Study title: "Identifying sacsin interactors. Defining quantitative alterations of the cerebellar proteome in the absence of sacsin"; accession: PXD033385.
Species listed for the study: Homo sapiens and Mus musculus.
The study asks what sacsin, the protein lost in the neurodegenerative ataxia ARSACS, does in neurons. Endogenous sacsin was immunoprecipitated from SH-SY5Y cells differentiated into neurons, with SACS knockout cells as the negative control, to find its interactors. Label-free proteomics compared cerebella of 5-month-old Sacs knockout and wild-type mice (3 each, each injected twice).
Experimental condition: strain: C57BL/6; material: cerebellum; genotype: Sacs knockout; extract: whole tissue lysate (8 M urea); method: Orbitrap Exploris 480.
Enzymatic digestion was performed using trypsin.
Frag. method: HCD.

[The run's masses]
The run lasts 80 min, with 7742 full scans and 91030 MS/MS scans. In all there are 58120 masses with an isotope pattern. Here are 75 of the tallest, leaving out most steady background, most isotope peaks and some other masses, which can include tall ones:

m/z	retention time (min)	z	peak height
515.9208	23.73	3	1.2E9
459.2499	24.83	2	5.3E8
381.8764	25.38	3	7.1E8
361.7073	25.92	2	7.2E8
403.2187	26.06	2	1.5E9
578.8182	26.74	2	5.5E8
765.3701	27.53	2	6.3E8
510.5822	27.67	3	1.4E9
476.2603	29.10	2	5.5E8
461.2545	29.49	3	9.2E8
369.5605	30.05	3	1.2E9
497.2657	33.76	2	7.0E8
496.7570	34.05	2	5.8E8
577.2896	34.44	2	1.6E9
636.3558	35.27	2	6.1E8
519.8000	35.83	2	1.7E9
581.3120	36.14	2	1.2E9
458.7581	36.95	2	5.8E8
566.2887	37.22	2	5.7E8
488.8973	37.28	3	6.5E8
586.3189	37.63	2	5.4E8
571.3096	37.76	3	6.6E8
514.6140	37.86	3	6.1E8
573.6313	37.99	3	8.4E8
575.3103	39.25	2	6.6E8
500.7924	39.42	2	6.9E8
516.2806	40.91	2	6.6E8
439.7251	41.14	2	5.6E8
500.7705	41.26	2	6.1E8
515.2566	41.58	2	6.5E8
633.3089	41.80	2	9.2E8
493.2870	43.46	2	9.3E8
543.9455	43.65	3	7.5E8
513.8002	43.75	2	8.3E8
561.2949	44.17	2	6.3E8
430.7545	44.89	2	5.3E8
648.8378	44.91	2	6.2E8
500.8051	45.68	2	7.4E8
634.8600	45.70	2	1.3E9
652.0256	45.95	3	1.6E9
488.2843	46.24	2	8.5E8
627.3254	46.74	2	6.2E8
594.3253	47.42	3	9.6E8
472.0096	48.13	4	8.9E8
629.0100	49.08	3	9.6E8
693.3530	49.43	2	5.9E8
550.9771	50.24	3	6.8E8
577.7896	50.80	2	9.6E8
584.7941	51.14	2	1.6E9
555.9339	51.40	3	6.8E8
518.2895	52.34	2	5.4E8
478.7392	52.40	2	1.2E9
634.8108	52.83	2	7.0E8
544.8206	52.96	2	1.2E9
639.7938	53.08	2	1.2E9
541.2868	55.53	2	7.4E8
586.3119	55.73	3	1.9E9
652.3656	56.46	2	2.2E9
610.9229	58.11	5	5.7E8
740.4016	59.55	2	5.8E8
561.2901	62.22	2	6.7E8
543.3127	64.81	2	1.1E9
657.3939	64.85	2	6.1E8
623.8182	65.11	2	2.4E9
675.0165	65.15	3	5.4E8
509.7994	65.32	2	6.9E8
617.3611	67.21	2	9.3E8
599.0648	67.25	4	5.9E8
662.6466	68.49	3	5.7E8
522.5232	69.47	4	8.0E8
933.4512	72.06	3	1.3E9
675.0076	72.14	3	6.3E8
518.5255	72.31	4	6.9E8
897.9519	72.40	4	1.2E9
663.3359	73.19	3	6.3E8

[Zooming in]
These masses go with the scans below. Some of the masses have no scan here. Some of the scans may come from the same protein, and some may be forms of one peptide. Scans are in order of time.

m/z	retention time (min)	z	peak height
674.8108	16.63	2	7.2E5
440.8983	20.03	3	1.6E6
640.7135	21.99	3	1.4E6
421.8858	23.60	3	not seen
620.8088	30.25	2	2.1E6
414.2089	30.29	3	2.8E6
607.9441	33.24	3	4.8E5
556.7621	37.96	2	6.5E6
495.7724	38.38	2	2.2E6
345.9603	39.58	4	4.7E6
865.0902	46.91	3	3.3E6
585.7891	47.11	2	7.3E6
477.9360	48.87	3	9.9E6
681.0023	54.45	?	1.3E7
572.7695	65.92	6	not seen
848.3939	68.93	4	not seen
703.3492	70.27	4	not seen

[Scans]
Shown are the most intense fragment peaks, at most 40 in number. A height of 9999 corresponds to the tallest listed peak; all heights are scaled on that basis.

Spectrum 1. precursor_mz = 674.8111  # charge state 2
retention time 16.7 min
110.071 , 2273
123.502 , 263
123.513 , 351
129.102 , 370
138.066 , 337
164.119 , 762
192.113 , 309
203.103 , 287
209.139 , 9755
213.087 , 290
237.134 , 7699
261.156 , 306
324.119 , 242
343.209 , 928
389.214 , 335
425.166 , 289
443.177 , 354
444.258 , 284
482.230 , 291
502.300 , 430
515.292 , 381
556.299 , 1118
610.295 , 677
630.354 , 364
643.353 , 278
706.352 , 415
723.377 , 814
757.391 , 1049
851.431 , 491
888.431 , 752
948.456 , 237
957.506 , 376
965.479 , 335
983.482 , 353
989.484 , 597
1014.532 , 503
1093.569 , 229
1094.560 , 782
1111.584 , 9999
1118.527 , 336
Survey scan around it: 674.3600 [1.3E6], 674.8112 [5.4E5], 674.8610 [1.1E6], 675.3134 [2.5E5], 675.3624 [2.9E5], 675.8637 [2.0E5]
Identified fragments: 757.39 (y7), 343.21 (y3), 888.43 (y8), 610.30 (y11²⁺), 989.48 (y9), 515.29 (y5), 443.18 (b4-H2O), 1118.53 (y10), 213.09 (b2-H2O), 203.10 (a2), 444.26 (y4), 643.35 (y6)
What it could be: {"ETETMNQATPAR": "90%"}
Probable second peptide in the scan: HVPGGGNVQIQNK [z=2] - 237.13 (b2), 261.16 (y2), 389.21 (y3), 502.30 (y4), 630.35 (y5), 957.51 (y9), 1014.53 (y10), 1111.58 (y11)

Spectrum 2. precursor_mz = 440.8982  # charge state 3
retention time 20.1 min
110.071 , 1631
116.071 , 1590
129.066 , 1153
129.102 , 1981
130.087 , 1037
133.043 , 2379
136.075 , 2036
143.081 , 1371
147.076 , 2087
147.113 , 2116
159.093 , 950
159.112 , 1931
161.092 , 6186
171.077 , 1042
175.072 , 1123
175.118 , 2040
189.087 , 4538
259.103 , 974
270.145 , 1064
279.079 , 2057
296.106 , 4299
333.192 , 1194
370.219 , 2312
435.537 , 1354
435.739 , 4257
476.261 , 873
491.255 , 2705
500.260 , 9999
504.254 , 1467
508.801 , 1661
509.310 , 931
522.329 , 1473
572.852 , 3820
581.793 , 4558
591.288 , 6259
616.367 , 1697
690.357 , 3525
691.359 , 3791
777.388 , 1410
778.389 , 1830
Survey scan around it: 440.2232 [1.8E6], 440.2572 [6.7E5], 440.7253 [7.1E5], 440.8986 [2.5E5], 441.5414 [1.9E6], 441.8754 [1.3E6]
Identified fragments: 175.12 (y1), 136.08 (immonium Y), 110.07 (immonium H)
What it could be: {"RAFHEIYQTR": "60%"}
Probable second peptide in the scan: TSVSGNWK [z=2] - 147.11 (y1), 189.09 (b2), 333.19 (y2), 504.25 (y4), 591.29 (y5), 690.36 (y6), 777.39 (y7)

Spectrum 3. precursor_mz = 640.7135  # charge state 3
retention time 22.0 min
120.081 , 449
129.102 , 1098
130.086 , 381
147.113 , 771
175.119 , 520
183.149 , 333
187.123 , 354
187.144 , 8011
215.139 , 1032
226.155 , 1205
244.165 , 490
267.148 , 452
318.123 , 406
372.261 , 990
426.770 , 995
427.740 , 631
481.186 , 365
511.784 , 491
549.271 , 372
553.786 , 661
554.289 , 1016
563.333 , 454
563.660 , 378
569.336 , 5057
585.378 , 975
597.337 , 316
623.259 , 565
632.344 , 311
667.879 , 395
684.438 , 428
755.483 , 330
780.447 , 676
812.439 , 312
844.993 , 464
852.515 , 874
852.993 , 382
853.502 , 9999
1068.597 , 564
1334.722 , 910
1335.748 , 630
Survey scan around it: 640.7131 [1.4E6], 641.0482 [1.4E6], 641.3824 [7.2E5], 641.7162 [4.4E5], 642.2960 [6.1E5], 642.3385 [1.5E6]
Identified fragments: 853.50 (y16²⁺), 187.14 (a2), 569.34 (y16³⁺), 226.16 (int. KP), 129.10 (y1-H2O), 215.14 (b2), 426.77 (y9²⁺), 372.26 (y3), 585.38 (y6), 852.52 (y9), 147.11 (y1), 1335.75 (b12), 1068.60 (b9), 844.99 (y16-NH3²⁺), 684.44 (y7), 130.09 (y1-NH3), 755.48 (y8), 597.34 (int. PITRE)
What it could be: {"TIPITREEKPAVAAAPKK": "85%"}

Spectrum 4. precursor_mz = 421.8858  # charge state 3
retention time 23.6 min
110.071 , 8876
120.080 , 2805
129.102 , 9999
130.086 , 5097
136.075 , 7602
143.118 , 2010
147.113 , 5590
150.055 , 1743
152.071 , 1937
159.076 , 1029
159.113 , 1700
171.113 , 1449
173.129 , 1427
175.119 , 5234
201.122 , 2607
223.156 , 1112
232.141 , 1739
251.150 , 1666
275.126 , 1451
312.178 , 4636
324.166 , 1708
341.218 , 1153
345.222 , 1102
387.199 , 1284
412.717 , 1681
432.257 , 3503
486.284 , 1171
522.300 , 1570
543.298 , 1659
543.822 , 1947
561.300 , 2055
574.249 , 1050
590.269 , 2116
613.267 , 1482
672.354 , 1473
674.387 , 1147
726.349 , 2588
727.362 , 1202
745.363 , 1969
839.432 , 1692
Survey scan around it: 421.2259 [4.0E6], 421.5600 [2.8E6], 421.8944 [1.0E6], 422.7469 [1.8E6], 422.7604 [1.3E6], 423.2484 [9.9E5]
Identified fragments: 110.07 (immonium H), 175.12 (y1), 432.26 (y4), 590.27 (b5), 561.30 (y5), 232.14 (y2), 324.17 (int. HSV), 275.13 (b2), 674.39 (y6), 345.22 (y3)
What it could be: {"HHSVELESLGR": "99%"}

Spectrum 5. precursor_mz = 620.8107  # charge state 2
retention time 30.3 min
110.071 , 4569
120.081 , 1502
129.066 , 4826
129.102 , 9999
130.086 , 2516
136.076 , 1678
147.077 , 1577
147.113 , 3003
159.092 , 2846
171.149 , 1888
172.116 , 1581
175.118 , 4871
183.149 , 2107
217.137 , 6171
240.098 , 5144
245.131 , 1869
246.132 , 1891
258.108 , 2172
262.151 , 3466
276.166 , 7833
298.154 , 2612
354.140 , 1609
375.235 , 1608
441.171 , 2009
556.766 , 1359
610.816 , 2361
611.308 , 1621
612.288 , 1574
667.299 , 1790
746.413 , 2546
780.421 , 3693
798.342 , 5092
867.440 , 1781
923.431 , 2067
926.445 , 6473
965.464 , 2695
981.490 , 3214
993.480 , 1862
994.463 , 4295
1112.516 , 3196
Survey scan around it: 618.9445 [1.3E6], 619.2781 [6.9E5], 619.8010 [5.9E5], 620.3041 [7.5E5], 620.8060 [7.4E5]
Identified fragments: 276.17 (y2), 926.45 (y7), 798.34 (y6), 175.12 (y1), 1112.52 (y8), 159.09 (immonium W), 965.46 (b7), 298.15 (b2-NH3), 667.30 (y5), 612.29 (prec-NH3²⁺), 120.08 (immonium F), 556.77 (y8²⁺)
What it could be: {"KWKMEFDTR": "99%"}

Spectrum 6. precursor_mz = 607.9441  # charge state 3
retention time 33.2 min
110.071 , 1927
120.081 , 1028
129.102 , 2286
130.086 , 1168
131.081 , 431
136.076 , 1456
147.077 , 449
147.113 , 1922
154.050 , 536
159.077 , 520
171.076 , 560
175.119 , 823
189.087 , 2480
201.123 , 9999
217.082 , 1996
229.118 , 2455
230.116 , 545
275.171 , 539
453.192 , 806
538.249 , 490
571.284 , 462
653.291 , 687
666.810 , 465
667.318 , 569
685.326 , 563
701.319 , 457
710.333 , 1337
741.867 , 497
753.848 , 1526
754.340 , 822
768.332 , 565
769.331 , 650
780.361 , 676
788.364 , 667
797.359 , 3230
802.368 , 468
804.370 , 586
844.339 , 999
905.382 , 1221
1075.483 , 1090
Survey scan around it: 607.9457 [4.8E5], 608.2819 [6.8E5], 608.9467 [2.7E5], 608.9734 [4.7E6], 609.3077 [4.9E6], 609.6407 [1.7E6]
Identified fragments: 201.12 (a2), 797.36 (y16²⁺), 229.12 (b2), 129.10 (y1-H2O), 110.07 (immonium H), 147.11 (y1), 753.85 (y15²⁺), 710.33 (y14²⁺), 905.38 (y8), 130.09 (y1-NH3), 1075.48 (y10), 453.19 (y8²⁺), 653.29 (y6), 788.36 (y16-H2O²⁺), 804.37 (b9), 667.32 (y13²⁺+i), 538.25 (y10²⁺), 666.81 (y13²⁺), 701.32 (y14-H2O²⁺)
What it could be: {"DLSSSSGLGLHDSSSNMK": "90%"}

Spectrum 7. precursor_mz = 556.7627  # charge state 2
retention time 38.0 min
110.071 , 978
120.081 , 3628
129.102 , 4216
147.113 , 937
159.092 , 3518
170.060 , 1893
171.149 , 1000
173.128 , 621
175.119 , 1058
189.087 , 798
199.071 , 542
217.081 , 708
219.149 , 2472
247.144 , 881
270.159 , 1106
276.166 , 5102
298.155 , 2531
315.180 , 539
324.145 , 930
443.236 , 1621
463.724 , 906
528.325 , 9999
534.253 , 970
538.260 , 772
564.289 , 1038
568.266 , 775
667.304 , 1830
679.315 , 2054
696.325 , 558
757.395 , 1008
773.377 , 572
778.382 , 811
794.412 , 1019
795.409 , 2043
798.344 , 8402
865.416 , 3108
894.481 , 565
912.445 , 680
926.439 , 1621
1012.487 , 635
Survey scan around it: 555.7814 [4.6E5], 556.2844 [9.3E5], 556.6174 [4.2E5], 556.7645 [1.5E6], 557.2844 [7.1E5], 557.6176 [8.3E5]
Against scan 5, this peptide measures about 128.10 Da lighter. Recurring here: that scan's y1, y2, y5, y6 and y7.
Identified fragments: 798.34 (y6), 276.17 (y2), 120.08 (immonium F), 159.09 (immonium W), 298.16 (b2-NH3), 667.30 (y5), 926.44 (y7), 175.12 (y1), 463.72 (y7²⁺), 189.09 (int. DT-CO), 538.26 (y4), 217.08 (int. DT), 199.07 (int. DT-H2O), 315.18 (b2)
What it could be: {"WKMEFDTR": "99%"}

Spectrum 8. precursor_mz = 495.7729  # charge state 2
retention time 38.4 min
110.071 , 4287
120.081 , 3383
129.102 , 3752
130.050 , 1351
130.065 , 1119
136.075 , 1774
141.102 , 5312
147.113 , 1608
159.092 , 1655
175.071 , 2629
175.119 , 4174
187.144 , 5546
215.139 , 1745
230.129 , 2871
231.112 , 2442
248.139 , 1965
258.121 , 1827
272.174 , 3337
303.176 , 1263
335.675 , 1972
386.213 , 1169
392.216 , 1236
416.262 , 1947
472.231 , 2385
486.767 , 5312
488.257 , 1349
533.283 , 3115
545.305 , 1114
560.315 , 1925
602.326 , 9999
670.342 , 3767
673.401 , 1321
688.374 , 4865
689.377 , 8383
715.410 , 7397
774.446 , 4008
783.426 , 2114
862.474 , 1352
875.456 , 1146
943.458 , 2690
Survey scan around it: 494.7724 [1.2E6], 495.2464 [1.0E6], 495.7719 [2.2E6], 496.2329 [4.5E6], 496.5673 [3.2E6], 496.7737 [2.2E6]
Identified fragments: 602.33 (y5), 715.41 (y6), 486.77 (prec-H2O²⁺), 688.37 (b6), 175.12 (y1), 120.08 (immonium F), 248.14 (a2), 416.26 (y3), 258.12 (b2-H2O), 862.47 (y7), 303.18 (y2), 545.31 (y4)
What it could be: {"QFLGELQR": "99%"}
Probable second peptide in the scan: DSNNLC[+57.0215]LHFNPR [z=3] - 272.17 (y2), 386.21 (y3), 533.28 (y4), 670.34 (y5), 783.43 (y6), 943.46 (y7)

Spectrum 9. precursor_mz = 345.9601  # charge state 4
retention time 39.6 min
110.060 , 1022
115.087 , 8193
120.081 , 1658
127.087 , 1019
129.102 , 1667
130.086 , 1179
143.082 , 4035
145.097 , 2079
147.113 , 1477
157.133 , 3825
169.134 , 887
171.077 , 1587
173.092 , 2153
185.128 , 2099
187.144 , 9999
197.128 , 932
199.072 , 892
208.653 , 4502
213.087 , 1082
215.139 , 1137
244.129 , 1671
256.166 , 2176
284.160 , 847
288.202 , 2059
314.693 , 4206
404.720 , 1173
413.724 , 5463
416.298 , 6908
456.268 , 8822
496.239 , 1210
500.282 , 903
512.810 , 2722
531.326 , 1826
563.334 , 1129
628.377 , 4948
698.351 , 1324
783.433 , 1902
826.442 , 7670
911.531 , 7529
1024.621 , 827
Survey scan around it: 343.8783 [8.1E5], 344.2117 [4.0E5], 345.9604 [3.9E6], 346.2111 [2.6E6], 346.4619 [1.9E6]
Identified fragments: 187.14 (int. TI-CO), 456.27 (y8²⁺), 115.09 (int. AA-CO), 911.53 (y8), 416.30 (y3), 628.38 (y5), 208.65 (y3²⁺), 314.69 (y5²⁺), 143.08 (int. AA), 157.13 (a2), 512.81 (y9²⁺), 256.17 (b3), 173.09 (int. AT), 185.13 (b2), 145.10 (int. AT-CO), 531.33 (y4), 244.13 (int. AAT), 129.10 (y1-H2O), 171.08 (int. T[-18.0106]S), 147.11 (y1), 130.09 (y1-NH3), 215.14 (int. TI), 563.33 (y10²⁺), 213.09 (int. PD), 197.13 (int. LT[-18.0106]), 169.13 (int. LT[-18.0106]-CO), 284.16 (int. LT[-18.0106]S), 1024.62 (y9)
What it could be: {"IAATILT[-18.0106]SPDLRK": "55%", "IAATILTS[-18.0106]PDLRK": "30%"}
Same sequence; the site is what is uncertain.

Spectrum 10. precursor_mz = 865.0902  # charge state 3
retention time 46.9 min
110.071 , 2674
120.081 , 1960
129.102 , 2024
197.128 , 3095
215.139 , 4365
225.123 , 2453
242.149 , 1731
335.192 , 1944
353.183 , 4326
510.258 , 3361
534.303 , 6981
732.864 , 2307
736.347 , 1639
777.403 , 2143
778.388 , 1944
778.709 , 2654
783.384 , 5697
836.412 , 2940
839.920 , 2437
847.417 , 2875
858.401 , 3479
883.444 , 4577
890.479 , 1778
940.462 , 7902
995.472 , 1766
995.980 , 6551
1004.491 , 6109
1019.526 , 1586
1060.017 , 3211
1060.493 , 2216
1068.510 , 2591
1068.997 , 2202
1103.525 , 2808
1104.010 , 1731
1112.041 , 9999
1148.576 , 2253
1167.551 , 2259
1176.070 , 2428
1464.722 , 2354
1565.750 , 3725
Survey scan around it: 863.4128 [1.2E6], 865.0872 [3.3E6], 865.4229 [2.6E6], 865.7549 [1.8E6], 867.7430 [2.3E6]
Identified fragments: 1112.04 (y19²⁺), 940.46 (y16²⁺), 995.98 (y17-NH3²⁺), 1004.49 (y17²⁺), 783.38 (y13²⁺), 883.44 (y15²⁺), 215.14 (a2), 353.18 (b3-H2O), 1565.75 (y13), 1060.02 (y18-NH3²⁺), 1103.53 (y19-NH3²⁺), 1068.51 (y18²⁺), 225.12 (b2-H2O), 839.92 (y14²⁺), 1176.07 (y20²⁺), 1464.72 (y12), 732.86 (y12²⁺), 1167.55 (y20-NH3²⁺), 1148.58 (y9), 777.40 (y6), 129.10 (y1-H2O), 890.48 (y7), 995.47 (y17-H2O²⁺), 242.15 (int. LQ), 1019.53 (y8)
What it could be: {"ELQSQQNSITSTQEELNSLC[+57.0215]RK": "99%"}

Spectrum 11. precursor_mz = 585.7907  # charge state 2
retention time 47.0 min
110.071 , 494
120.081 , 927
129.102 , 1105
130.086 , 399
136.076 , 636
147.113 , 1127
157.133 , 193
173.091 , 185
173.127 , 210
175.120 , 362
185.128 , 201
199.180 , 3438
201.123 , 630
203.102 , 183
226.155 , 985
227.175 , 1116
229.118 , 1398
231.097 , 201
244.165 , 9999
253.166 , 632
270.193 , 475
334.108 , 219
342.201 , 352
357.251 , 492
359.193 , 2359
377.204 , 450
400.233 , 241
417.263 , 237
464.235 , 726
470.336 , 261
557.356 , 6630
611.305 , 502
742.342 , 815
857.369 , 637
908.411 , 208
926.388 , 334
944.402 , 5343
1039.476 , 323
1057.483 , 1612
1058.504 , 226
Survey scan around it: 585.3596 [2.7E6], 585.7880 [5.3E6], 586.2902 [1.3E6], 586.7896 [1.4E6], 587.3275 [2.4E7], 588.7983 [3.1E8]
Identified fragments: 944.40 (y8), 199.18 (a2), 359.19 (y3-H2O), 1057.48 (y9), 147.11 (y1), 227.18 (b2), 129.10 (y1-H2O), 120.08 (immonium F), 742.34 (y6), 464.24 (y4), 857.37 (y7), 201.12 (int. LS), 611.31 (y5), 377.20 (y3), 130.09 (y1-NH3), 926.39 (y8-H2O), 1039.48 (y9-H2O), 334.11 (int. SDM), 173.13 (int. LS-CO), 231.10 (int. TE), 203.10 (int. TE-CO)
What it could be: {"ILSDMFSTEK": "99%"}

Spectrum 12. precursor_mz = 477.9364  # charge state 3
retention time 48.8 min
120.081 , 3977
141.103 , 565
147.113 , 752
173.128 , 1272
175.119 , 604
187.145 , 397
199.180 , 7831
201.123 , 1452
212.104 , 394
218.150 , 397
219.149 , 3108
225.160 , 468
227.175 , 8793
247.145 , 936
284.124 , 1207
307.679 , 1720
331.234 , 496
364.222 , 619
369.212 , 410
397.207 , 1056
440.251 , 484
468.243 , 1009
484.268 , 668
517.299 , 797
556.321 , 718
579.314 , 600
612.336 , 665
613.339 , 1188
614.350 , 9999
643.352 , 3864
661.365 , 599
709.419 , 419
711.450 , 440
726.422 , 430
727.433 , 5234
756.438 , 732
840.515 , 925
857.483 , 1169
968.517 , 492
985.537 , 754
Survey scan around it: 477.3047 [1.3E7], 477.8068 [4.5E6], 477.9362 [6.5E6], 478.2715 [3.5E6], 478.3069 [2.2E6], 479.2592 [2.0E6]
Identified fragments: none
What it could be: no confident match

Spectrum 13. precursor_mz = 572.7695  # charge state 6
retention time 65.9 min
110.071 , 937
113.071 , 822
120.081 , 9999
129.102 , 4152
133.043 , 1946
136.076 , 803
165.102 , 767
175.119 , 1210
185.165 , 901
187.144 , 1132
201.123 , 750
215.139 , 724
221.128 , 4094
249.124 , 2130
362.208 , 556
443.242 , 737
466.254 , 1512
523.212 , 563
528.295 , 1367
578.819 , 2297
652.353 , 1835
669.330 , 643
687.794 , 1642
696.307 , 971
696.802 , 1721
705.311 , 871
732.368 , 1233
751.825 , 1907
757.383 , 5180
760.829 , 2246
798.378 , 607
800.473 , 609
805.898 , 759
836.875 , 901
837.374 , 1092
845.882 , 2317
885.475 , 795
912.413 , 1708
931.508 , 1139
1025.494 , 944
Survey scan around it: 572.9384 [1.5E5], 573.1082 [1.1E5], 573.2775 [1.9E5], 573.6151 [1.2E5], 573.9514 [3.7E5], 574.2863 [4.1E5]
Identified fragments: 120.08 (immonium F), 757.38 (y6), 221.13 (int. FT-CO), 845.88 (b15²⁺), 578.82 (y10²⁺), 760.83 (b13²⁺), 249.12 (int. FT), 133.04 (immonium C(cam)), 751.83 (b13-H2O²⁺), 652.35 (y11²⁺), 696.80 (b12²⁺), 687.79 (b12-H2O²⁺), 528.30 (y9²⁺), 732.37 (y12²⁺), 175.12 (y1), 187.14 (int. IT-CO), 837.37 (b15-NH3²⁺), 110.07 (immonium H), 836.88 (b15-H2O²⁺), 885.48 (y7), 805.90 (y13²⁺), 443.24 (y7²⁺), 215.14 (int. IT), 523.21 (b9-H2O²⁺)
What it could be: {"EGSSHNWQHITDQIGMFC[+57.0215]FTGLKPEQVER": "90%"}

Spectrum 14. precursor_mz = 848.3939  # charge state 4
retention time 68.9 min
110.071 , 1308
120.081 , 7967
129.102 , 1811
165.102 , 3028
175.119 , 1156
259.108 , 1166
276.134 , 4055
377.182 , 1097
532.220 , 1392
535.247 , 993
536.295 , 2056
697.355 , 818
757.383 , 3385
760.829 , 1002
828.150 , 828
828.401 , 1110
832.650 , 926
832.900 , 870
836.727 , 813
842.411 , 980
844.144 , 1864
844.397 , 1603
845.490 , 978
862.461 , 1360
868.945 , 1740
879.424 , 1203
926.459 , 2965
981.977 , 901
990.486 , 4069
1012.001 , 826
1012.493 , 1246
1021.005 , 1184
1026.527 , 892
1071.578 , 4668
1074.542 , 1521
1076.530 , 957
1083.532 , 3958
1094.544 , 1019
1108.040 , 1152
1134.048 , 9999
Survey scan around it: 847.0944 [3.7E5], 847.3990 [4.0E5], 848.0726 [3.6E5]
Identified fragments: 120.08 (immonium F), 757.38 (y6), 844.14 (prec-NH3⁴⁺), 844.40 (prec-NH3⁴⁺+i), 532.22 (b9²⁺), 110.07 (immonium H), 879.42 (y15²⁺), 175.12 (y1), 1108.04 (y19²⁺), 760.83 (b13²⁺)
What it could be: {"EGSSHNWQHITDQIGM[+15.9949]FCFTGLKPEQVER": "45%", "EGSSHNWQHITDQIGMFCFTGLKP[+15.9949]EQVER": "15%"}
Same sequence; the site is what is uncertain.

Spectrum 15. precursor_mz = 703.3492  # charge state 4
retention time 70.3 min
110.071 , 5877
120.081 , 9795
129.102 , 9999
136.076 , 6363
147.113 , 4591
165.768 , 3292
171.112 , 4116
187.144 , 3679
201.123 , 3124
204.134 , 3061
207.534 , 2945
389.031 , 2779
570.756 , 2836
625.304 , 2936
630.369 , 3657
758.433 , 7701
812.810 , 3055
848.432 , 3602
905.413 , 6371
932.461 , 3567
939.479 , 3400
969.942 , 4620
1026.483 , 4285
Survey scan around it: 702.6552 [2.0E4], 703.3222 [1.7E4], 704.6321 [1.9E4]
Identified fragments: 129.10 (y1-H2O), 120.08 (immonium F), 758.43 (b6), 905.41 (y14²⁺), 110.07 (immonium H), 969.94 (y15²⁺), 147.11 (y1), 1026.48 (y16²⁺), 630.37 (b5), 848.43 (y6)
What it could be: {"LRVFNQLEDELNSHEHELC[+57.0215]WLK isolated at M+1": "90%"}

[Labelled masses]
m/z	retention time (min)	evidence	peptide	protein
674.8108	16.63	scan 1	ETETMNQATPAR	a variant or close relative of Cadps2
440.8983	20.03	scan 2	RAFHEIYQTR (uncertain)	Syne1, if the peptide is right
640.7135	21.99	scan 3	TIPITREEKPAVAAAPKK	Cryab
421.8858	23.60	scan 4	HHSVELESLGR	Syne1
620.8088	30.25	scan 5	KWKMEFDTR	Ndufs4
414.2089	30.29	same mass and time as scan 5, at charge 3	KWKMEFDTR	Ndufs4
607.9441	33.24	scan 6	DLSSSSGLGLHDSSSNMK	Mical3
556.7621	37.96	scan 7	WKMEFDTR	Ndufs4
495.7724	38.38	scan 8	QFLGELQR	Syne1
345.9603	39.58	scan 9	IAATILT[-18.0106]SPDLRK (site uncertain)	Got2
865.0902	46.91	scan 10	ELQSQQNSITSTQEELNSLC[+57.0215]RK	Syne1
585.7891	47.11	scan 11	ILSDMFSTEK	Ces1c
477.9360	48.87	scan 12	unlabelled	-
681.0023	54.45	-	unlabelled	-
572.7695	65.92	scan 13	EGSSHNWQHITDQIGMFC[+57.0215]FTGLKPEQVER	Got2
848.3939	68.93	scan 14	EGSSHNWQHITDQIGM[+15.9949]FCFTGLKPEQVER (only a guess)	Got2, if the peptide is right
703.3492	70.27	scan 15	LRVFNQLEDELNSHEHELC[+57.0215]WLK isolated at M+1	Syne1

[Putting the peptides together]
- Scans 4, 8, 10 and 15: 4 peptides of Nesprin-1 (Syne1, Q6ZWR6). These scans cover residues 1781-1788, 2016-2037 and 2346-2378 of its 8799 residues. Scan 2 may belong here too.
- Scans 5 and 7: 2 peptides of NADH dehydrogenase [ubiquinone] iron-sulfur protein 4, mitochondrial (Ndufs4, Q9CXZ1). These scans cover residues 96-104 of its 175 residues.
- Scans 9 and 13: 2 peptides of Aspartate aminotransferase, mitochondrial (Got2, P05202). These scans cover residues 326-338 and 365-393 of its 430 residues. Scan 14 may belong here too.